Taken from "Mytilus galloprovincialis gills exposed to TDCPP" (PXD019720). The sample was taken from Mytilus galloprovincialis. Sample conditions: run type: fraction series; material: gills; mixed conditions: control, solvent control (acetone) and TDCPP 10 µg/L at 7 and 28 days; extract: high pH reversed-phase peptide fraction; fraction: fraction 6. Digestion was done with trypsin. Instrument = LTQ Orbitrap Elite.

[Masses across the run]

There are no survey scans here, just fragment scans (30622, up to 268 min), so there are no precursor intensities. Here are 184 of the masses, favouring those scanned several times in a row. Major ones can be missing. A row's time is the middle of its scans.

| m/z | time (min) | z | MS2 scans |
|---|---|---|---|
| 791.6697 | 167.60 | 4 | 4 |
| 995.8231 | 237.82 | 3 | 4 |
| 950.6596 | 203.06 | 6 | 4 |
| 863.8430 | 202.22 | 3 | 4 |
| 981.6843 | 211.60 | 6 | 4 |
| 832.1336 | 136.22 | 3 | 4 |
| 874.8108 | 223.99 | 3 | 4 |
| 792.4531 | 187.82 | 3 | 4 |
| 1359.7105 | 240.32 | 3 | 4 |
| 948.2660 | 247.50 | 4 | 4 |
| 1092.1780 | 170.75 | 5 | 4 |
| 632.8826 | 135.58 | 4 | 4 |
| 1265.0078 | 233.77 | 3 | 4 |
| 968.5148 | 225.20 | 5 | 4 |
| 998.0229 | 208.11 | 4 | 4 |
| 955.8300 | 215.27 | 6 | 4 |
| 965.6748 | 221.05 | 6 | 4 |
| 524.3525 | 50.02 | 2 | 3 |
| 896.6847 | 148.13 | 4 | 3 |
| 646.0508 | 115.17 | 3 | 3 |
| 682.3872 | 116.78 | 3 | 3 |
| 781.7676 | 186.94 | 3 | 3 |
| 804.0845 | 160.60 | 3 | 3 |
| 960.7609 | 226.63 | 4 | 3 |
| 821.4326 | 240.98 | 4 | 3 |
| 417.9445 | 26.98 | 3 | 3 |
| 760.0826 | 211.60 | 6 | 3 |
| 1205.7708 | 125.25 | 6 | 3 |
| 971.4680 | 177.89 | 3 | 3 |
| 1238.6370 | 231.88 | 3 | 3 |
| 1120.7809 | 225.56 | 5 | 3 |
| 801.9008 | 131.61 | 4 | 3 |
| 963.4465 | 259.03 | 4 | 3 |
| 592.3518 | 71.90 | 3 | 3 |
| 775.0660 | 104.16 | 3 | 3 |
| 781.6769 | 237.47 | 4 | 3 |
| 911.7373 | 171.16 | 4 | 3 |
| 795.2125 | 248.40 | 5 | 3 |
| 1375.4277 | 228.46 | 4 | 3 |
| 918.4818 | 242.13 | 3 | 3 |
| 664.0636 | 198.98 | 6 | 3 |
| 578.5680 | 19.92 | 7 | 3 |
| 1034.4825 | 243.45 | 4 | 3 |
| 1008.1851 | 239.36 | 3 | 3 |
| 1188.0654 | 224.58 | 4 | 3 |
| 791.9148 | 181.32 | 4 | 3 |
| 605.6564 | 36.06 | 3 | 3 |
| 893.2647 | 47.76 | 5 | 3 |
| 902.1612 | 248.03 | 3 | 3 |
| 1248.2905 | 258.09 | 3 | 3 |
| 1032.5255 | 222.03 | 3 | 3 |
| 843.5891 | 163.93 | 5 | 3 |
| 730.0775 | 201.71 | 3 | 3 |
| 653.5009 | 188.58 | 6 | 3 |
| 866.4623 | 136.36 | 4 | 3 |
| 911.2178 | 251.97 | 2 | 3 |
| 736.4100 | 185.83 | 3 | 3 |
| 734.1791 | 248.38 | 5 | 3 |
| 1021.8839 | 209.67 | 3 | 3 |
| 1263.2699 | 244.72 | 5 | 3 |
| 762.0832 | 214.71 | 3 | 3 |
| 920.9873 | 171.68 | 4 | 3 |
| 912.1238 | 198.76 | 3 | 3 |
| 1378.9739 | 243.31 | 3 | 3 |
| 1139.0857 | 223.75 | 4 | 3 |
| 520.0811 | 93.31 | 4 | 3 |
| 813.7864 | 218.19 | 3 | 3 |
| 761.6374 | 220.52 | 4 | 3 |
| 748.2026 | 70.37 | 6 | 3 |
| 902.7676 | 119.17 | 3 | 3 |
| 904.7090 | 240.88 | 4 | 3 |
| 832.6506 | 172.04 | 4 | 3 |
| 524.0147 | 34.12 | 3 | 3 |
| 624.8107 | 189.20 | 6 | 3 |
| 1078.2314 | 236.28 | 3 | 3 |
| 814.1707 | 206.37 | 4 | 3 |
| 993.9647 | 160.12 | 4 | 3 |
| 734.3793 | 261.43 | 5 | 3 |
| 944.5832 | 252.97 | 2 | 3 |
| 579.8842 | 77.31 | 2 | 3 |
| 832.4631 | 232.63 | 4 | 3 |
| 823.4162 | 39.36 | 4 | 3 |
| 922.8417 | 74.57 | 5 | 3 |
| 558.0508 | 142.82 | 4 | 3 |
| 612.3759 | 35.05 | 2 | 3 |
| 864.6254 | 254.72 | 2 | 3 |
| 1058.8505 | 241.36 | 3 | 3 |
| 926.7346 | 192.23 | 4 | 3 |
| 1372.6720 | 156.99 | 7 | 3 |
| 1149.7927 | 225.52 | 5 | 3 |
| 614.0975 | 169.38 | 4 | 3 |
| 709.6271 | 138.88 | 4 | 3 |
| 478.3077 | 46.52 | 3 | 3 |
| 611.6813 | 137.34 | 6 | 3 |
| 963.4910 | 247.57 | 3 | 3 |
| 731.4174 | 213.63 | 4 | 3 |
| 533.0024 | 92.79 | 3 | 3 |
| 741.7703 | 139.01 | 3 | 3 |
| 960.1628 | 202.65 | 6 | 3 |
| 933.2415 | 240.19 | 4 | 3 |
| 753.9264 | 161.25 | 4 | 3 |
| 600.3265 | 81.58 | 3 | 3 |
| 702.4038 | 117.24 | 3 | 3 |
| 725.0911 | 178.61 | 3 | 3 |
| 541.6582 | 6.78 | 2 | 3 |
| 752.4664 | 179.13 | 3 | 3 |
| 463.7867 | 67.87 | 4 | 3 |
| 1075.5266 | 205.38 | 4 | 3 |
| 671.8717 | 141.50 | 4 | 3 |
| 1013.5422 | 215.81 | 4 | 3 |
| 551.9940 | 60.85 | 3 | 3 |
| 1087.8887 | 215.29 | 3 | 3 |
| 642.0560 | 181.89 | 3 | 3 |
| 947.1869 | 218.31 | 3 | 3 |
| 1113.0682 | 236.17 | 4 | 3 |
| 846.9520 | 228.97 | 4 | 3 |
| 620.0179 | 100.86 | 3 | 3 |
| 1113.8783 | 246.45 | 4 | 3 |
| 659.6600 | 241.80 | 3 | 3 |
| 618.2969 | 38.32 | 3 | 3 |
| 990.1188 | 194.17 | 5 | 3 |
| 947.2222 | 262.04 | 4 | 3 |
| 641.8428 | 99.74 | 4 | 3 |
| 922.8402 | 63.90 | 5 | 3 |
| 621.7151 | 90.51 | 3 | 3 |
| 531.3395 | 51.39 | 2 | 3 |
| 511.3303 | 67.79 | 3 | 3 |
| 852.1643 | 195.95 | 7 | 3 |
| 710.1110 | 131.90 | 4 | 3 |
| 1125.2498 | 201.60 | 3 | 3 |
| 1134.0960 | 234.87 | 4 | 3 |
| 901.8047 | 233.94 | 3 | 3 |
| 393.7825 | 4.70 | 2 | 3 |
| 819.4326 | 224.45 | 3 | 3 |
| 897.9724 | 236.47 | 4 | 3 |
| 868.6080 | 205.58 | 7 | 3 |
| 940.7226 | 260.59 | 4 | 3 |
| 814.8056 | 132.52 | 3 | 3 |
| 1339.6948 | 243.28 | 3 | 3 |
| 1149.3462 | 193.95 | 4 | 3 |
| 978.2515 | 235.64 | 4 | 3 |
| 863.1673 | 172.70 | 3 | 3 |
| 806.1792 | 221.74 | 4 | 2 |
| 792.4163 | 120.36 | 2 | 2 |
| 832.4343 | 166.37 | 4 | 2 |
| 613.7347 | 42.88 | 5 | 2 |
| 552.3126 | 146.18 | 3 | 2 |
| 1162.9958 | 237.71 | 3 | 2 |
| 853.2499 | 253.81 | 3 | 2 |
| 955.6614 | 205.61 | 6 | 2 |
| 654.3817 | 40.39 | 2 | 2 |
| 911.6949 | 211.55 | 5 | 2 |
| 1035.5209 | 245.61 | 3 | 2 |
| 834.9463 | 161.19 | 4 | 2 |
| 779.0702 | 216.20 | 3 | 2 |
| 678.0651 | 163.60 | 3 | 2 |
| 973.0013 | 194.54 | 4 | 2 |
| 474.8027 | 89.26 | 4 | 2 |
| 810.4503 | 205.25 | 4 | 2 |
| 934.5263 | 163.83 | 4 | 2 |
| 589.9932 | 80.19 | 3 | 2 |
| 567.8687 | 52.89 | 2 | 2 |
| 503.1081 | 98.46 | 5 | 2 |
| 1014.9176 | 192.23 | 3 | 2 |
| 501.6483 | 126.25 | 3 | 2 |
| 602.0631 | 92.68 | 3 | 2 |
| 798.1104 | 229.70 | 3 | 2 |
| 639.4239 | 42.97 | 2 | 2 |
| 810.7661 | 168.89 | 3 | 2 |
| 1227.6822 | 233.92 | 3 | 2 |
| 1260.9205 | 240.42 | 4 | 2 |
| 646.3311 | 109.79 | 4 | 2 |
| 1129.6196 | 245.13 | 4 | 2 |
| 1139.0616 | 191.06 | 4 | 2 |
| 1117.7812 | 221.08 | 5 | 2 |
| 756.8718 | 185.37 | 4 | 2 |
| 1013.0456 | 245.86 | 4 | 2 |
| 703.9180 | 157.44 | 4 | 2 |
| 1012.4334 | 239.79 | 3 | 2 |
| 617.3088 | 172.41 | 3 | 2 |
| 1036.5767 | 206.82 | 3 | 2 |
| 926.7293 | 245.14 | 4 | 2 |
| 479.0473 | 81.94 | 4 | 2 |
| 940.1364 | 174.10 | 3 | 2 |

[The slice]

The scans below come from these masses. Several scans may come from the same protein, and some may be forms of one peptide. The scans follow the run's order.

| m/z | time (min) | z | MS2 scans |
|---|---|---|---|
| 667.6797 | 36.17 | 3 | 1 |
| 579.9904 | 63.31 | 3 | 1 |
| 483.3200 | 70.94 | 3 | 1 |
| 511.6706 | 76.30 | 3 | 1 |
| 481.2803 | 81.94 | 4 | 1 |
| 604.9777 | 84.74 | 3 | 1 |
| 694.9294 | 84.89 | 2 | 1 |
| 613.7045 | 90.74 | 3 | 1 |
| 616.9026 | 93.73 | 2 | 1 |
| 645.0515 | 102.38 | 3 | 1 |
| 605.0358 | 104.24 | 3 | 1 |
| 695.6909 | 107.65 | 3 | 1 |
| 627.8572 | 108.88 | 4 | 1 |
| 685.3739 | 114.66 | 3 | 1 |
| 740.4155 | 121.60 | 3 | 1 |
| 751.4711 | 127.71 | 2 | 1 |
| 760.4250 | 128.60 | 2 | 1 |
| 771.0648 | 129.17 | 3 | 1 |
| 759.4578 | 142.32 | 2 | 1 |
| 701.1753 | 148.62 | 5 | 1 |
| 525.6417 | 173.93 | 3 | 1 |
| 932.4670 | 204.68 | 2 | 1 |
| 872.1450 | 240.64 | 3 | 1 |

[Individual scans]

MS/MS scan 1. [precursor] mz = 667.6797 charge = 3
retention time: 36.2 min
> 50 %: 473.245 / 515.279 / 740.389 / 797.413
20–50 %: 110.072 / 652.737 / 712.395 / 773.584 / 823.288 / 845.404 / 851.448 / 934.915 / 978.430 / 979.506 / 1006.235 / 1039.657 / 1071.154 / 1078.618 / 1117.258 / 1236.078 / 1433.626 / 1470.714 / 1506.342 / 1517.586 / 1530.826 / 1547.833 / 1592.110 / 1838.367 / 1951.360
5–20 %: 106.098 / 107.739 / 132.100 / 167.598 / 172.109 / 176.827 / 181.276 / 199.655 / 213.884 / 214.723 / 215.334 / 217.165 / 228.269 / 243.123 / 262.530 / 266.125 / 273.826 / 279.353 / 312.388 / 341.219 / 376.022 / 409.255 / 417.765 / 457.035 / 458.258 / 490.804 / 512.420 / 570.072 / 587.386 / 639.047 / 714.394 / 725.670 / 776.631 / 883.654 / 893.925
Peak identities:
473.245  y4
714.394  y6 +QL
851.448  y7 +H
979.506  y8 +Q
458.258  b4
515.279  b5 +G
740.389  b7 +PQ
797.413  b8 +G
712.395  a7
110.072  Imm-H
Match: [TMT6plex]-GGGGGPQGPQQHQLPSNR
Confidence: highly likely
Other possibilities: n/a
From: Protein transport protein SEC23 (MGAL_10B000911, A0A8B6BZ28)

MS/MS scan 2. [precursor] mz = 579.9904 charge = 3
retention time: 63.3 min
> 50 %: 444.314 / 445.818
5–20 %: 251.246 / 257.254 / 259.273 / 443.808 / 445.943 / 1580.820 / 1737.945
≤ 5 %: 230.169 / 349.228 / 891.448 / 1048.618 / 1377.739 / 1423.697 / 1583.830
Peak identities:
891.448  y9
1377.739  y11 +EK[TMT6plex]
230.169  tag ion
Match: [TMT6plex]-MEK[TMT6plex]PSSVTTSGR
Confidence: about even
Other possibilities: n/a
From: Telomerase protein component 1 (MGAL_10B058065, A0A8B6GUY8), if the peptide is right

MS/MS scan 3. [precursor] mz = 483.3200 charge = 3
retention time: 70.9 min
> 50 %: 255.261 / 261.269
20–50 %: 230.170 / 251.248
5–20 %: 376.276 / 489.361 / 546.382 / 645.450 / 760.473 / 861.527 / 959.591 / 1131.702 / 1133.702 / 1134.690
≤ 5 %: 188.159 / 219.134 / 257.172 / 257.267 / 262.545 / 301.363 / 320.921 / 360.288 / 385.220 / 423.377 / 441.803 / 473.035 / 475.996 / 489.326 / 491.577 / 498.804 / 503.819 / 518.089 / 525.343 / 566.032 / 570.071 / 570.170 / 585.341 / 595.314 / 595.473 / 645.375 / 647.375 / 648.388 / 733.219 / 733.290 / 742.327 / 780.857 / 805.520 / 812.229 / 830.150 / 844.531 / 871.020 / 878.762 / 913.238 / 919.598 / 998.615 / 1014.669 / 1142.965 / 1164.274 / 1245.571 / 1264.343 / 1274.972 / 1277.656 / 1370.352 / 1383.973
Peak identities:
376.276  y1 +K[TMT6plex]
489.361  y2 +I
546.382  y3 +G
645.450  y4 +V
760.473  y5 +D
861.527  y6 +T
959.591  b5
230.170  tag ion
Match: [TMT6plex]-K[TMT6plex]TDVGIK[TMT6plex]
Confidence: highly likely
Other possibilities: n/a
From: Uncharacterized protein (MGAL_10B046480, A0A8B6CMS1)

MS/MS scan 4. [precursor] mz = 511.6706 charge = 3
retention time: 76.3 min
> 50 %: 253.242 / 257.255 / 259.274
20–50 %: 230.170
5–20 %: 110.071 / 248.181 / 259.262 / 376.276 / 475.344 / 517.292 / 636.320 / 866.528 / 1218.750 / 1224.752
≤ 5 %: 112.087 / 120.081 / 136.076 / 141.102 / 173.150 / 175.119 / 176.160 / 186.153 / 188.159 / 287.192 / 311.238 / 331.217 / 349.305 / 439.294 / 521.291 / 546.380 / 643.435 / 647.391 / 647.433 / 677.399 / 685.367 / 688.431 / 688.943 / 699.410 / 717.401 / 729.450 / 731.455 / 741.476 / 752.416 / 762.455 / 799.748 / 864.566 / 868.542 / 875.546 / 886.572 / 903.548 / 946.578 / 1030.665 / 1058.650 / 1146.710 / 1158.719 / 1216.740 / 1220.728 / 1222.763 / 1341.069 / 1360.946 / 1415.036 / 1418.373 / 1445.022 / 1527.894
Peak identities:
376.276  y1 +K[TMT6plex]
475.344  y2 +V
546.380  y3 +A
647.433  y4 +T
762.455  y5 +D
875.546  y6 +L
946.578  y7 +A
886.572  b4
1058.650  b6 +TA
1030.665  a6
230.170  tag ion
Match: [TMT6plex]-K[TMT6plex]ALDTAVK[TMT6plex]
Confidence: highly likely
Other possibilities: n/a
From: Telomerase protein component 1 (MGAL_10B058065, A0A8B6GUY8)

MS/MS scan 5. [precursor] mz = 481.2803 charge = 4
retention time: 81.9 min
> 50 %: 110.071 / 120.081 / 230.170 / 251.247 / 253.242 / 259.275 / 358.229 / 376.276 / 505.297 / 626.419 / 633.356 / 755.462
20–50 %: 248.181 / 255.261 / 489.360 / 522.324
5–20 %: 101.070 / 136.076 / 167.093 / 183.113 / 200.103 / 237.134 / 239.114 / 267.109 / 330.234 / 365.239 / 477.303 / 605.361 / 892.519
Peak identities:
376.276  y1 +K[TMT6plex]
489.360  y2 +L
626.419  y3 +H
755.462  y4 +E
892.519  y5 +H
358.229  b1 +[TMT6plex]-Q
505.297  b2 +F
633.356  b3 +Q
330.234  a1
477.303  a2
605.361  a3
200.103  internal AQ
237.134  internal VH
239.114  internal HE-CO
267.109  internal HE
101.070  Imm-Q
110.071  Imm-H
120.081  Imm-F
230.170  tag ion
Match: [TMT6plex]-QFQVAQVHEHLK[TMT6plex]
Confidence: almost certain
Other possibilities: n/a
From: Trichohyalin-plectin-homology domain-containing protein (MGAL_10B032297, A0A8B6CA14)

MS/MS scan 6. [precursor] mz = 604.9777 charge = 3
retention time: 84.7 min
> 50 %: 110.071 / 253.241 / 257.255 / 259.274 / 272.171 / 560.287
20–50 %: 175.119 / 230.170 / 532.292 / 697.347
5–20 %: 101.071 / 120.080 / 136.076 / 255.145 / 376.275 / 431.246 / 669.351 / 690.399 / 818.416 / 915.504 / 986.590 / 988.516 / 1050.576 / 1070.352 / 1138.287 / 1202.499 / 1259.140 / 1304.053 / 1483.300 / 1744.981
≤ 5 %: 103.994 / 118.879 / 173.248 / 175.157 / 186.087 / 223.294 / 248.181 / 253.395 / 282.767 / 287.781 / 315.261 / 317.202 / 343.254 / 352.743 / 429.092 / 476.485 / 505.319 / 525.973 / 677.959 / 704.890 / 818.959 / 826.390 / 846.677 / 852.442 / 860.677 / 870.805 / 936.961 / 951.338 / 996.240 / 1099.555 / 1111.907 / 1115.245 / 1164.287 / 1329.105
Peak identities:
175.119  y1 +R
272.171  y2 +P
818.416  y7
988.516  y9 +GI
317.202  b1 +[TMT6plex]-S
431.246  b2 +N
560.287  b3 +E
697.347  b4 +H
255.145  y2-NH3
1099.555  y10-NH3
532.292  a3
669.351  a4
186.087  internal QG
101.071  Imm-Q
110.071  Imm-H
120.080  Imm-F
230.170  tag ion
Match: [TMT6plex]-SNEHQGIGFLNDPR
Confidence: almost certain
Other possibilities: n/a
From: Regulator of nonsense transcripts 1 (MGAL_10B032222, A0A8B6E947)

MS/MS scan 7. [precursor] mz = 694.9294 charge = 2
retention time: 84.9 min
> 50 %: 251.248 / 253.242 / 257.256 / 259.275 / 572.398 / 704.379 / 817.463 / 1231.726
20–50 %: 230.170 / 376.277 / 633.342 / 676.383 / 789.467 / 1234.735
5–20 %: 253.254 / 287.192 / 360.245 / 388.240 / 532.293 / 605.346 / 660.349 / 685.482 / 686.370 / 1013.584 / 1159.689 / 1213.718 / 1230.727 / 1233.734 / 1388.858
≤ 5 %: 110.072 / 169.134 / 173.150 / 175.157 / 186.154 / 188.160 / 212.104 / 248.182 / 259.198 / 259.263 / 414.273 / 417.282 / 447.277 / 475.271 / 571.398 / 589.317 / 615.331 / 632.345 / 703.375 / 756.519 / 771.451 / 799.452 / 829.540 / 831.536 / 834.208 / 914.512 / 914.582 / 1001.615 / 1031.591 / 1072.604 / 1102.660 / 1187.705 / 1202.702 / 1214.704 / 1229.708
Peak identities:
376.277  y1 +K[TMT6plex]
572.398  y3 +PV
685.482  y4 +L
756.519  y5 +A
914.582  y7 +GT
1001.615  y8 +S
1102.660  y9 +T
287.192  b1 +[TMT6plex]-G
388.240  b2 +T
475.271  b3 +S
532.293  b4 +G
633.342  b5 +T
704.379  b6 +A
817.463  b7 +L
914.512  b8 +P
1013.584  b9 +V
615.331  b5-H2O
686.370  b6-H2O
799.452  b7-H2O
259.198  a1
360.245  a2
447.277  a3
605.346  a5
676.383  a6
789.467  a7
1388.858  prec
230.170  tag ion
Match: [TMT6plex]-GTSGTALPVK[TMT6plex]
Confidence: almost certain
Other possibilities: n/a
From: Aubergine (MGAL_10B073040, A0A8B6G8F3)

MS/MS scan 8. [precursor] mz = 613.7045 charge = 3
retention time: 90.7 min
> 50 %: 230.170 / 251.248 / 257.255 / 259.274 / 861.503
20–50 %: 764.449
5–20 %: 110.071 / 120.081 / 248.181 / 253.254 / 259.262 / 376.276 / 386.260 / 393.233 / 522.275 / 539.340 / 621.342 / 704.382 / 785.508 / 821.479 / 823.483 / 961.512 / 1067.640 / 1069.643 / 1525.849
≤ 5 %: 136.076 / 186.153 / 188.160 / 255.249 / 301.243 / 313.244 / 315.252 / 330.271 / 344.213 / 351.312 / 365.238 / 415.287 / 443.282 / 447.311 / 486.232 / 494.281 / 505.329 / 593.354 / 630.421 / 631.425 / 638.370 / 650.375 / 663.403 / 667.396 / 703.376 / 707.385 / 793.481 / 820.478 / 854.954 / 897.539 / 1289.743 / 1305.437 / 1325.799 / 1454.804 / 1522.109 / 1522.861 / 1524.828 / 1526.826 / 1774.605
Peak identities:
376.276  y1 +K[TMT6plex]
539.340  y2 +Y
667.396  y3 +Q
764.449  y4 +P
861.503  y5 +P
393.233  b1 +[TMT6plex]-Y
522.275  b2 +E
621.342  b3 +V
650.375  y3-NH3
365.238  a1
494.281  a2
593.354  a3
486.232  internal PPQY
136.076  Imm-Y
230.170  tag ion
Match: [TMT6plex]-YEVK[TMT6plex]PPQYK[TMT6plex]
Confidence: almost certain
Other possibilities: n/a
From: Telomerase protein component 1 (MGAL_10B058065, A0A8B6GUY8)

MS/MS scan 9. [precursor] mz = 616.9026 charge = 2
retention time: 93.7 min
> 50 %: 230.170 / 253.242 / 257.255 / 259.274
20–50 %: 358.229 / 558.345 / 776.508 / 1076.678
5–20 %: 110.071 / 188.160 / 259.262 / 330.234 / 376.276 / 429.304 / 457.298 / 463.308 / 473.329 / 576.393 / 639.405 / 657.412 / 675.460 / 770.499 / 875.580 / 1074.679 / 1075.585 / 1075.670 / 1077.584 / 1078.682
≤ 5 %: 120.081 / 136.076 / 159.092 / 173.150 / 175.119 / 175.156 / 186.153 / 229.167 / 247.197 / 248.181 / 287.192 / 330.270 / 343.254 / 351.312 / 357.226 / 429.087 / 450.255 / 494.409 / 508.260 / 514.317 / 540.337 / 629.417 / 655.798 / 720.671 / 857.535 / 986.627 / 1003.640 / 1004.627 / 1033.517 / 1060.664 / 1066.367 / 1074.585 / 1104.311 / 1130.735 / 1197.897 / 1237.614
Peak identities:
376.276  y1 +K[TMT6plex]
463.308  y2 +S
576.393  y3 +L
675.460  y4 +V
776.508  y5 +T
875.580  y6 +V
358.229  b1 +[TMT6plex]-Q
457.298  b2 +V
558.345  b3 +T
657.412  b4 +V
770.499  b5 +L
857.535  b6 +S
540.337  b3-H2O
639.405  b4-H2O
330.234  a1
429.304  a2
629.417  a4
230.170  tag ion
Match: [TMT6plex]-QVTVLSK[TMT6plex]
Confidence: almost certain
Other possibilities: n/a
From: Trichohyalin-plectin-homology domain-containing protein (MGAL_10B032297, A0A8B6CA14)

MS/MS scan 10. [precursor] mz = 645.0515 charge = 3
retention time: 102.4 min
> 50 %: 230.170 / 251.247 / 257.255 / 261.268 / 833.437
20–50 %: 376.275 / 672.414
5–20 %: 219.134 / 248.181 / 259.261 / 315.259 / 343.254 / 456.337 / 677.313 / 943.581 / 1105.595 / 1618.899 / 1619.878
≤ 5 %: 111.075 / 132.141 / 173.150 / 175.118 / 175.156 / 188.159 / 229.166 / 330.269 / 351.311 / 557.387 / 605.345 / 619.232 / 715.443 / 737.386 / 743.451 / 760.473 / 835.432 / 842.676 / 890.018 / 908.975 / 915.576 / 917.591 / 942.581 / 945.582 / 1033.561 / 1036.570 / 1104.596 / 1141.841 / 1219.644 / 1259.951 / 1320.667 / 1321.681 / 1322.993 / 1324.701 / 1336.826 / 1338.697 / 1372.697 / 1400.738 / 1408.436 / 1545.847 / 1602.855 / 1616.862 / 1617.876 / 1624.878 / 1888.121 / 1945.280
Peak identities:
376.275  y1 +K[TMT6plex]
605.345  y3 +ND
833.437  y5 +PM
343.254  b1 +[TMT6plex]-L
456.337  b2 +I
557.387  b3 +T
672.414  b4 +D
743.451  b5 +A
315.259  a1
230.170  tag ion
Match: [TMT6plex]-LITDAK[TMT6plex]PMNDK[TMT6plex]
Confidence: almost certain
Other possibilities: n/a
From: Cellular retinoic acid-binding protein 2 (MGAL_10B058514, A0A8B6GYX2)

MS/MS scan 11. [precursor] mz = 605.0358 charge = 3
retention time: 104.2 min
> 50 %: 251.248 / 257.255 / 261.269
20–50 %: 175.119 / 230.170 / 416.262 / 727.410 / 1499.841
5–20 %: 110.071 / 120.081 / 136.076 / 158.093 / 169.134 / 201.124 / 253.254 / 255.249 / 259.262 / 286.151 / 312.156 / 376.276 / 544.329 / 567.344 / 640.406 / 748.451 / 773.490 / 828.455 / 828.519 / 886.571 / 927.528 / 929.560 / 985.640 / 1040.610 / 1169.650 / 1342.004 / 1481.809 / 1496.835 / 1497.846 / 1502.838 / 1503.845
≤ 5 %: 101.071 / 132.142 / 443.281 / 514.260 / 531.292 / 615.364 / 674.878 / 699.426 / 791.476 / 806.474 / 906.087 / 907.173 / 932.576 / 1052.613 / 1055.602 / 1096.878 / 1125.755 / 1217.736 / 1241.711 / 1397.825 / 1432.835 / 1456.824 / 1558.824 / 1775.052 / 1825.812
Peak identities:
175.119  y1 +R
416.262  y3 +LQ
531.292  y4 +D
727.410  y6 +PV
828.455  y7 +T
927.528  y8 +V
1040.610  y9 +L
1169.650  y10 +E
773.490  b3 +[TMT6plex]-GK[TMT6plex]E
886.571  b4 +L
985.640  b5 +V
1397.825  b9
699.426  b9++
158.093  y1-NH3
286.151  y2-NH3
514.260  y4-NH3
312.156  internal PVD
101.071  Imm-Q
230.170  tag ion
Match: [TMT6plex]-GK[TMT6plex]ELVTPVDLQR
Confidence: almost certain
Other possibilities: n/a
From: Aubergine (MGAL_10B073040, A0A8B6G8F3)

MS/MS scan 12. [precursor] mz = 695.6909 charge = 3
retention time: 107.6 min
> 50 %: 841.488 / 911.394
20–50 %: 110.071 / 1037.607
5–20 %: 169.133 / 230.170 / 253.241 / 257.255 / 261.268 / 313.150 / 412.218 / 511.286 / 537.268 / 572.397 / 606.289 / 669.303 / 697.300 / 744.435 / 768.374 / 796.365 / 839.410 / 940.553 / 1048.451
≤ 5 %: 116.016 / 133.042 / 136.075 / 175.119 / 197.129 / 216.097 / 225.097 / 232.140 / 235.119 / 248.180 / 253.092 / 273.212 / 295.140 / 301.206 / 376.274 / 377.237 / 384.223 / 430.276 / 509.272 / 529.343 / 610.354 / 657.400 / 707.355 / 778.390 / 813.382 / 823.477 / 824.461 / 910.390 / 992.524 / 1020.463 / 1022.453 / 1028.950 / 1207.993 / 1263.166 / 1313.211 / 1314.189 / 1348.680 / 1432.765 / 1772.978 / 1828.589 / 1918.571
Peak identities:
175.119  y1 +R
232.140  y2 +G
430.276  y4 +VV
529.343  y5 +V
657.400  y6 +Q
744.435  y7 +S
841.488  y8 +P
940.553  y9 +V
1037.607  y10 +P
377.237  b1 +[TMT6plex]-F
537.268  b2 +C[Carbamidomethyl]
697.300  b3 +C[Carbamidomethyl]
796.365  b4 +V
911.394  b5 +D
1048.451  b6 +H
823.477  y8-H2O
824.461  y8-NH3
509.272  a2
669.303  a3
768.374  a4
1020.463  a6
169.133  internal PV-CO
197.129  internal PV
216.097  internal SQ
225.097  internal DH-CO
235.119  internal HP
253.092  internal DH
295.140  internal PSQ-H2O
313.150  internal PSQ
412.218  internal VPSQ
511.286  internal PSQVV
610.354  internal PSQVVV
110.071  Imm-H
133.042  Imm-C(cam)
230.170  tag ion
Match: [TMT6plex]-FC[Carbamidomethyl]C[Carbamidomethyl]VDHPVPSQVVVGR
Confidence: almost certain
Other possibilities: n/a
From: Aubergine (MGAL_10B073040, A0A8B6G8F3)

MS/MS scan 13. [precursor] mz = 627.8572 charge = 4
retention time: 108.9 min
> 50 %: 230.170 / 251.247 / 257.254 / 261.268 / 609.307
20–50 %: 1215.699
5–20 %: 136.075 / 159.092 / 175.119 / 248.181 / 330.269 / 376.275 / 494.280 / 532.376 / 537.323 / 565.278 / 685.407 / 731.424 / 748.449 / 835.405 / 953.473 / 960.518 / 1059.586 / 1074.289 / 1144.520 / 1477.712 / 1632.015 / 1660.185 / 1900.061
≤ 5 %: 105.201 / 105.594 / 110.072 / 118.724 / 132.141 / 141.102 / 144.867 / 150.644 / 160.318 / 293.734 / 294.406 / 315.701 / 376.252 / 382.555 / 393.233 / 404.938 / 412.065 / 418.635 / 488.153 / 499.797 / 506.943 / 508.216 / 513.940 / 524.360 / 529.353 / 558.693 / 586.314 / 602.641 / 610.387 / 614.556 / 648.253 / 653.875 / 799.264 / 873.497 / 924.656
Peak identities:
175.119  y1 +R
532.376  y2 +K[TMT6plex]
748.449  y4 +TD
1215.699  y8
393.233  b1 +[TMT6plex]-Y
494.280  b2 +T
609.307  b3 +D
835.405  b5 +PE
731.424  y4-NH3
685.407  internal PETK[TMT6plex]
136.075  Imm-Y
159.092  Imm-W
230.170  tag ion
Match: [TMT6plex]-YTDPETK[TMT6plex]PAWITDK[TMT6plex]R
Confidence: almost certain
Other possibilities: n/a
From: Aubergine (MGAL_10B073040, A0A8B6G8F3)

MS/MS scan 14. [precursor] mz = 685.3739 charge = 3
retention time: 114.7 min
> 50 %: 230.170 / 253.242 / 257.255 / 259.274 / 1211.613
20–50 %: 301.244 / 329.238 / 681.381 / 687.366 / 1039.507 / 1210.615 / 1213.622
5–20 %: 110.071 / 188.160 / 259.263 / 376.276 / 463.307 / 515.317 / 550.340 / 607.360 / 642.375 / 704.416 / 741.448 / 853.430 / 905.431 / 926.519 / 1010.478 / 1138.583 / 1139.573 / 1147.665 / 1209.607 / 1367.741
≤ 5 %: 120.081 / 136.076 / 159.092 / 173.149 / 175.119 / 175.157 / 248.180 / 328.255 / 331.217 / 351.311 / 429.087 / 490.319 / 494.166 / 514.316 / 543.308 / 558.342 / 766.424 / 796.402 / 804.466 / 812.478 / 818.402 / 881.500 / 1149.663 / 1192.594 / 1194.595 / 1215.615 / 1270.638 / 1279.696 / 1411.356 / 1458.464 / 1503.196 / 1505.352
Peak identities:
376.276  y1 +K[TMT6plex]
463.307  y2 +S
550.340  y3 +S
607.360  y4 +G
704.416  y5 +P
543.308  b3 +[TMT6plex]-GQQ
642.375  b4 +V
741.448  b5 +V
812.478  b6 +A
926.519  b7 +N
515.317  a3
120.081  Imm-F
136.076  Imm-Y
230.170  tag ion
Match: [TMT6plex]-GQQVVANYNFPGSSK[TMT6plex]
Confidence: highly likely
Other possibilities: n/a
From: Tyrosine-protein kinase (MGAL_10B051733, A0A8B6C3T8)
Probably mixed in: [TMT6plex]-VWGDMSSK[TMT6plex] [z=2] - y4 681.381, b4 687.366, y5 796.402, b5 818.402, y6 853.430, y7 1039.507

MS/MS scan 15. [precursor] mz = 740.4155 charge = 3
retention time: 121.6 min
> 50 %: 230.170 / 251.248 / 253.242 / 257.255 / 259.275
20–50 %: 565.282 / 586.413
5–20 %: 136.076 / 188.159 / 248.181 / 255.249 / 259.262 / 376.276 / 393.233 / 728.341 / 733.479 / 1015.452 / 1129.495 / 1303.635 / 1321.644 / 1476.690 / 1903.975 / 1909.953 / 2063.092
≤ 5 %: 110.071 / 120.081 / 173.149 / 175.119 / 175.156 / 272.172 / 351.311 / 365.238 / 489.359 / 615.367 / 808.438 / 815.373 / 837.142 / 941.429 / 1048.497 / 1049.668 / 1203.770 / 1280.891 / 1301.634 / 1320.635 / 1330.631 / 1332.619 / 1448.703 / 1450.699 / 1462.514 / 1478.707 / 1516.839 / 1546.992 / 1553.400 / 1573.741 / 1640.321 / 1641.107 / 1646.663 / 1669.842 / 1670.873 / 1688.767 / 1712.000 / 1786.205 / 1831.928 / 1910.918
Peak identities:
376.276  y1 +K[TMT6plex]
489.359  y2 +I
586.413  y3 +P
733.479  y4 +F
393.233  b1 +[TMT6plex]-Y
565.282  b3 +GD
728.341  b4 +Y
815.373  b5 +S
1015.452  b7 +AE
1129.495  b9 +GG
365.238  a1
120.081  Imm-F
136.076  Imm-Y
230.170  tag ion
Match: [TMT6plex]-YGDYSAEGGK[TMT6plex]FPIK[TMT6plex]
Confidence: almost certain
Other possibilities: n/a
From: Tyrosine-protein kinase (MGAL_10B051733, A0A8B6C3T8)

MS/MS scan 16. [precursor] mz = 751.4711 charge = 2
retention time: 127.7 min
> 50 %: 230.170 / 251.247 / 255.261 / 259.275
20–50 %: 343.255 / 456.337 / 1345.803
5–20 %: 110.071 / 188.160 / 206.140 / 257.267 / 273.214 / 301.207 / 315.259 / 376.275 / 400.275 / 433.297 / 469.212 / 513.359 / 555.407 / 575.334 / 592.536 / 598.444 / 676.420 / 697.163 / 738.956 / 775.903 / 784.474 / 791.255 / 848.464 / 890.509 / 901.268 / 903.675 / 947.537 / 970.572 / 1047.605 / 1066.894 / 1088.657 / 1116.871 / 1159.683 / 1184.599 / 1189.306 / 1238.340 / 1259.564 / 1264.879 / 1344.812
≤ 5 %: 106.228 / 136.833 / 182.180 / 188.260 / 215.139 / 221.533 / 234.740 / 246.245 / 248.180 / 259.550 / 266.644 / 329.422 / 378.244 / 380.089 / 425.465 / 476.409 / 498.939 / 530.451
Peak identities:
376.275  y1 +K[TMT6plex]
433.297  y2 +G
676.420  y5 +SGV
848.464  y7 +GD
947.537  y8 +V
1159.683  y10 +IV
343.255  b1 +[TMT6plex]-I
456.337  b2 +I
555.407  b3 +V
970.572  b8
315.259  a1
230.170  tag ion
Match: [TMT6plex]-IIVVGDSGVGK[TMT6plex]
Confidence: highly likely
Other possibilities: n/a
From: Rab-like protein 3 (MGAL_10B012275, A0A8B6HND5)

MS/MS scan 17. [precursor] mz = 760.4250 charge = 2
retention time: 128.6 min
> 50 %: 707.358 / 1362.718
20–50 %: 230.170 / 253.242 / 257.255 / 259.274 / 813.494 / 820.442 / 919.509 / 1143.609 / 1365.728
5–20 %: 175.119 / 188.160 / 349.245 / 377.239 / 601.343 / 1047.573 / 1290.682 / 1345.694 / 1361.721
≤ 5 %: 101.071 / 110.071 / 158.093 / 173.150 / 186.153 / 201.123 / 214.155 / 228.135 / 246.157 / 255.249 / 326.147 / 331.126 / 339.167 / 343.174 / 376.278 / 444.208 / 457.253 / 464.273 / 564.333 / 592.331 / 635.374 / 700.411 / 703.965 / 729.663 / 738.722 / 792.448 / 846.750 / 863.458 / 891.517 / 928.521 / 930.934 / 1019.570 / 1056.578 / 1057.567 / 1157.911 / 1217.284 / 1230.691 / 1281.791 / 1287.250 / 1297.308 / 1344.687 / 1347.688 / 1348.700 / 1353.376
Peak identities:
175.119  y1 +R
246.157  y2 +A
601.343  y5 +QIN
700.411  y6 +V
813.494  y7 +L
928.521  y8 +D
1056.578  y9 +Q
1143.609  y10 +S
377.239  b1 +[TMT6plex]-F
464.273  b2 +S
592.331  b3 +Q
707.358  b4 +D
820.442  b5 +L
919.509  b6 +V
1047.573  b7 +Q
158.093  y1-NH3
343.174  y3-NH3
349.245  a1
564.333  a3
792.448  a5
891.517  a6
1019.570  a7
331.126  internal SQD
444.208  internal SQDL
101.071  Imm-Q
230.170  tag ion
Match: [TMT6plex]-FSQDLVQINAR
Confidence: almost certain
Other possibilities: n/a
From: Aubergine (MGAL_10B073040, A0A8B6G8F3)

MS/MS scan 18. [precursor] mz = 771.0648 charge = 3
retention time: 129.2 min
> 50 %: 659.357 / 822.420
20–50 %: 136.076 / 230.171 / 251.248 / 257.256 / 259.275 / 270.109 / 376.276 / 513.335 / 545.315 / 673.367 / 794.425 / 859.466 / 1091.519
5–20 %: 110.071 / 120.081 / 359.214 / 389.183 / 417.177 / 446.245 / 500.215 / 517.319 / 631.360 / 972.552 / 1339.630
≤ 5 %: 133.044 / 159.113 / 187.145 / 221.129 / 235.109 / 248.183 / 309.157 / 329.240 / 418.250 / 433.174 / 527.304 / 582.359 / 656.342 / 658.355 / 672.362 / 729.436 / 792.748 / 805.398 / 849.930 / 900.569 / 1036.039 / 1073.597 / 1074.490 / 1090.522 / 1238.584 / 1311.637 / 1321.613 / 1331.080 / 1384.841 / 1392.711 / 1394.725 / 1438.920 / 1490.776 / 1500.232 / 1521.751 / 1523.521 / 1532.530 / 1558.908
Peak identities:
376.276  y1 +K[TMT6plex]
513.335  y2 +H
673.367  y3 +C[Carbamidomethyl]
859.466  y5 +SV
972.552  y6 +L
1073.597  y7 +T
1392.711  y10 +GDF
359.214  b1 +[TMT6plex]-E
446.245  b2 +S
545.315  b3 +V
659.357  b4 +N
822.420  b5 +Y
1091.519  b8 +PGD
1238.584  b9 +F
1339.630  b10 +T
656.342  y3-NH3
527.304  b3-H2O
805.398  b5-NH3
1074.490  b8-NH3
1321.613  b10-H2O
1521.751  b12-H2O
418.250  a2
517.319  a3
631.360  a4
794.425  a5
1311.637  a10
270.109  internal PGD
417.177  internal PGDF
433.174  internal YPGD
110.071  Imm-H
120.081  Imm-F
133.044  Imm-C(cam)
136.076  Imm-Y
230.171  tag ion
Match: [TMT6plex]-ESVNYPGDFTLSVC[Carbamidomethyl]HK[TMT6plex]
Confidence: almost certain
Other possibilities: n/a
From: Tyrosine-protein kinase (MGAL_10B051733, A0A8B6C3T8)

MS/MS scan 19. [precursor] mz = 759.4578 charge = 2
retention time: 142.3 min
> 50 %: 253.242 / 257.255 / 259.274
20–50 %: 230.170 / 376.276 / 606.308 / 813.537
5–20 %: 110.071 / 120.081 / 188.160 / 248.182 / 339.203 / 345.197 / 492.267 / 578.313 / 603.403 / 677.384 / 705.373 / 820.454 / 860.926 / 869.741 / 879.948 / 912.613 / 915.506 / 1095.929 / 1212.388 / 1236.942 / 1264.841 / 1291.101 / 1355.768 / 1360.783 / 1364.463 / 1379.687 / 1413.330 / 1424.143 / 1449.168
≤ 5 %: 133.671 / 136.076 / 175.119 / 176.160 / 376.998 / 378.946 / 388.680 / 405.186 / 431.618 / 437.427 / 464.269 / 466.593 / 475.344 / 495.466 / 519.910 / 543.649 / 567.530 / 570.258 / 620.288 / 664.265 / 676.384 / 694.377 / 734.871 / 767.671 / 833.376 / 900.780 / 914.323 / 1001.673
Peak identities:
376.276  y1 +K[TMT6plex]
475.344  y2 +V
603.403  y3 +Q
813.537  y5 +PL
912.613  y6 +V
345.197  b1 +[TMT6plex]-D
492.267  b2 +F
606.308  b3 +N
705.373  b4 +V
915.506  b6 +PL
464.269  a2
578.313  a3
677.384  a4
339.203  internal PLQ
120.081  Imm-F
230.170  tag ion
Match: [TMT6plex]-DFNVPLQVK[TMT6plex]
Confidence: almost certain
Other possibilities: n/a
From: PDZ domain-containing protein (MGAL_10B065233, A0A8B6CTR7)

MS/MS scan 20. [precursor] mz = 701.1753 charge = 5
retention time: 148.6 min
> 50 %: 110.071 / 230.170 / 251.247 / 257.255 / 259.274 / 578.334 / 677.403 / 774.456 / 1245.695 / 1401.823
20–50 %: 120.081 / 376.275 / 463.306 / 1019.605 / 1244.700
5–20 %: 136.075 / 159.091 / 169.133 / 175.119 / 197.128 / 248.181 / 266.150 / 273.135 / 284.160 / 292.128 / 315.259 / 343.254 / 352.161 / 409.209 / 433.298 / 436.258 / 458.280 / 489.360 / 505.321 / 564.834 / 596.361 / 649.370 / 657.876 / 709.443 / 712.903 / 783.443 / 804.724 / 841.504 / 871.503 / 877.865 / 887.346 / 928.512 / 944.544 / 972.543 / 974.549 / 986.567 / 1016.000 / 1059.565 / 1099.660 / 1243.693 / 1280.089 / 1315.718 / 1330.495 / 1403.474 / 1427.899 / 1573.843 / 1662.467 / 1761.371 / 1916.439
Peak identities:
376.275  y1 +K[TMT6plex]
463.306  y2 +S
578.334  y3 +D
677.403  y4 +V
774.456  y5 +P
871.503  y6 +P
436.258  y6++
343.254  b1 +[TMT6plex]-L
564.834  b6++
657.876  b7++ +W
928.512  b11++
315.259  a1
169.133  internal PV-CO
197.128  internal PV
292.128  internal YQ
352.161  internal HVD
409.209  internal PPVD
110.071  Imm-H
120.081  Imm-F
136.075  Imm-Y
159.091  Imm-W
230.170  tag ion
Match: [TMT6plex]-LESK[TMT6plex]PDWHLYQYHVDFNPPVDSK[TMT6plex]
Confidence: highly likely
Other possibilities: n/a
From: Aubergine (MGAL_10B073040, A0A8B6G8F3)

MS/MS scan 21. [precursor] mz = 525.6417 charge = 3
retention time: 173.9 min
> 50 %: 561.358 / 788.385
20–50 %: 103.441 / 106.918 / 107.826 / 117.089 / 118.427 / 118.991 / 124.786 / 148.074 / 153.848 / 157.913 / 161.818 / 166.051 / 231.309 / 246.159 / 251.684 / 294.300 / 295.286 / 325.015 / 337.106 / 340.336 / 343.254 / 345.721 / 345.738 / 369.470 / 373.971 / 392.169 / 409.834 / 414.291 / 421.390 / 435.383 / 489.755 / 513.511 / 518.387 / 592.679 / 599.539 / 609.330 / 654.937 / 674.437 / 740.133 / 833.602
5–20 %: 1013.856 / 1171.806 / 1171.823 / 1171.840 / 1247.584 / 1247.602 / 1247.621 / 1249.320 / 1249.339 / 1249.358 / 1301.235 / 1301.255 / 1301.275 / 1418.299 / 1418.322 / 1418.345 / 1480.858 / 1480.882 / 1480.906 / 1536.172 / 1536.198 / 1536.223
Peak identities:
788.385  y6
343.254  b1 +[TMT6plex]-I
414.291  b2 +A
561.358  b3 +F
674.437  b4 +L
Match: [TMT6plex]-IAFLLQEQDLR
Confidence: highly likely
Other possibilities: n/a
From: Ubiquitin-like domain-containing protein (MGAL_10B019503, A0A8B6FCP3)

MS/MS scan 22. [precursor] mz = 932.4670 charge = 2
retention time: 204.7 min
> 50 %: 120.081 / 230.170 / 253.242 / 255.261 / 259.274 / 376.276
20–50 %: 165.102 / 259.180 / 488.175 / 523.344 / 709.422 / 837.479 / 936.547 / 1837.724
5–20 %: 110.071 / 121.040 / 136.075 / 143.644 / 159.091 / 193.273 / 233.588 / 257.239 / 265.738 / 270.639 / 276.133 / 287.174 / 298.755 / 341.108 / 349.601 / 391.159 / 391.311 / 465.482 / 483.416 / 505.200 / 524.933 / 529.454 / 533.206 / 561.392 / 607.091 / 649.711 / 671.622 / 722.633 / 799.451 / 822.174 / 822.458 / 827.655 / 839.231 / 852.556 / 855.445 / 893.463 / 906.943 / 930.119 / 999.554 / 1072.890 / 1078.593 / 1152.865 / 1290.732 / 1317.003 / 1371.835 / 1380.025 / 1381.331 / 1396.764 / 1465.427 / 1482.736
Peak identities:
376.276  y1 +K[TMT6plex]
523.344  y2 +F
709.422  y3 +W
837.479  y4 +Q
936.547  y5 +V
276.133  b2 +FQ
391.159  b3 +D
505.200  b4 +N
488.175  b4-NH3
120.081  Imm-F
159.091  Imm-W
230.170  tag ion
Match: FQDNFEFVQWFK[TMT6plex]
Confidence: almost certain
Other possibilities: n/a
From: Microtubule-associated protein RP/EB family member 1 (MGAL_10B003077, A0A8B6D1I6)

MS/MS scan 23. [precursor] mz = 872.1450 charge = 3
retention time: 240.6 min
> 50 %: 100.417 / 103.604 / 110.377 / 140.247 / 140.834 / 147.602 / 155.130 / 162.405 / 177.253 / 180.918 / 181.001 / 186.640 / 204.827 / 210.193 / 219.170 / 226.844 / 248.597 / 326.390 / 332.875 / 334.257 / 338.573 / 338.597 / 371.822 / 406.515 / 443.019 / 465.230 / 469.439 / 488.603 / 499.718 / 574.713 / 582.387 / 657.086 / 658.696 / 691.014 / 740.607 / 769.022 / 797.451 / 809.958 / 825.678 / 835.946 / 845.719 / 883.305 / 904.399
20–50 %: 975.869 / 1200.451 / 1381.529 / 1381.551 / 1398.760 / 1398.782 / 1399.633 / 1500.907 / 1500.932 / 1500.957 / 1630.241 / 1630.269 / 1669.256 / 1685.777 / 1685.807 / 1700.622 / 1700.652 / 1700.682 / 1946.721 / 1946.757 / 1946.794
Peak identities: none made
Match: unknown

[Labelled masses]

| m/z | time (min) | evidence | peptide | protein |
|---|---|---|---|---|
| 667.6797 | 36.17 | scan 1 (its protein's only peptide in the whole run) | [TMT6plex]-GGGGGPQGPQQHQLPSNR | Protein transport protein SEC23 (A0A8B6BZ28) (rests on one peptide) |
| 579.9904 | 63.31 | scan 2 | [TMT6plex]-MEK[TMT6plex]PSSVTTSGR (uncertain) | Telomerase protein component 1 (A0A8B6GUY8), if the peptide is right |
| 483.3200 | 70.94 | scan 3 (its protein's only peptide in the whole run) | [TMT6plex]-K[TMT6plex]TDVGIK[TMT6plex] | Uncharacterized protein (A0A8B6CMS1) (rests on one peptide) |
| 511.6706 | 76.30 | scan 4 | [TMT6plex]-K[TMT6plex]ALDTAVK[TMT6plex] | Telomerase protein component 1 (A0A8B6GUY8) |
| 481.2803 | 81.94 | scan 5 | [TMT6plex]-QFQVAQVHEHLK[TMT6plex] | Trichohyalin-plectin-homology domain-containing protein (A0A8B6CA14) |
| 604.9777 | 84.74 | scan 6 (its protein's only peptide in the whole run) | [TMT6plex]-SNEHQGIGFLNDPR | Regulator of nonsense transcripts 1 (A0A8B6E947) (rests on one peptide) |
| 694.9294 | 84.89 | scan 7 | [TMT6plex]-GTSGTALPVK[TMT6plex] | Aubergine (A0A8B6G8F3) |
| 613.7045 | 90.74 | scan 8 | [TMT6plex]-YEVK[TMT6plex]PPQYK[TMT6plex] | Telomerase protein component 1 (A0A8B6GUY8) |
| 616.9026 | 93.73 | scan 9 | [TMT6plex]-QVTVLSK[TMT6plex] | Trichohyalin-plectin-homology domain-containing protein (A0A8B6CA14) |
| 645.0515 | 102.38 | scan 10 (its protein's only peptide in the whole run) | [TMT6plex]-LITDAK[TMT6plex]PMNDK[TMT6plex] | Cellular retinoic acid-binding protein 2 (A0A8B6GYX2) (rests on one peptide) |
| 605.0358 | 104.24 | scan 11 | [TMT6plex]-GK[TMT6plex]ELVTPVDLQR | Aubergine (A0A8B6G8F3) |
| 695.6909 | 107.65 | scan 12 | [TMT6plex]-FC[Carbamidomethyl]C[Carbamidomethyl]VDHPVPSQVVVGR | Aubergine (A0A8B6G8F3) |
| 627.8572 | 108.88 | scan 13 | [TMT6plex]-YTDPETK[TMT6plex]PAWITDK[TMT6plex]R | Aubergine (A0A8B6G8F3) |
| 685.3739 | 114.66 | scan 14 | [TMT6plex]-GQQVVANYNFPGSSK[TMT6plex] | Tyrosine-protein kinase (A0A8B6C3T8) |
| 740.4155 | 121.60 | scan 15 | [TMT6plex]-YGDYSAEGGK[TMT6plex]FPIK[TMT6plex] | Tyrosine-protein kinase (A0A8B6C3T8) |
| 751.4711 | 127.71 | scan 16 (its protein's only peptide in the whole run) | [TMT6plex]-IIVVGDSGVGK[TMT6plex] | Rab-like protein 3 (A0A8B6HND5) (rests on one peptide) |
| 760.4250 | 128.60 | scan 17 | [TMT6plex]-FSQDLVQINAR | Aubergine (A0A8B6G8F3) |
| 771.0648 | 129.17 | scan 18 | [TMT6plex]-ESVNYPGDFTLSVC[Carbamidomethyl]HK[TMT6plex] | Tyrosine-protein kinase (A0A8B6C3T8) |
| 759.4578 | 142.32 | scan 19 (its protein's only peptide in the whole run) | [TMT6plex]-DFNVPLQVK[TMT6plex] | PDZ domain-containing protein (A0A8B6CTR7) (rests on one peptide) |
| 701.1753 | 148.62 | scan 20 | [TMT6plex]-LESK[TMT6plex]PDWHLYQYHVDFNPPVDSK[TMT6plex] | Aubergine (A0A8B6G8F3) |
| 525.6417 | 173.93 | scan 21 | [TMT6plex]-IAFLLQEQDLR | Ubiquitin-like domain-containing protein (A0A8B6FCP3) |
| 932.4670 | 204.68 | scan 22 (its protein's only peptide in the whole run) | FQDNFEFVQWFK[TMT6plex] | Microtubule-associated protein RP/EB family member 1 (A0A8B6D1I6) (rests on one peptide) |
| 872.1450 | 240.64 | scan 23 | no label | - |

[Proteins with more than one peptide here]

- Scans 4 and 8: 2 peptides of Telomerase protein component 1 (MGAL_10B058065, A0A8B6GUY8). These scans cover residues 241-249 and 762-769 of its 1296 residues. Scan 2 may belong here too.
- Scans 5 and 9: 2 peptides of Trichohyalin-plectin-homology domain-containing protein (MGAL_10B032297, A0A8B6CA14). These scans cover residues 37-43 and 211-222 of its 552 residues.
- Scans 7, 11, 12, 13, 17 and 20: 6 peptides of Aubergine (MGAL_10B073040, A0A8B6G8F3). These scans cover residues 100-124, 130-152, 454-464, 494-505 and 585-600 of its 931 residues.
- Scans 14, 15 and 18: 3 peptides of Tyrosine-protein kinase (MGAL_10B051733, A0A8B6C3T8). These scans cover residues 16-30, 109-124 and 341-354 of its 451 residues.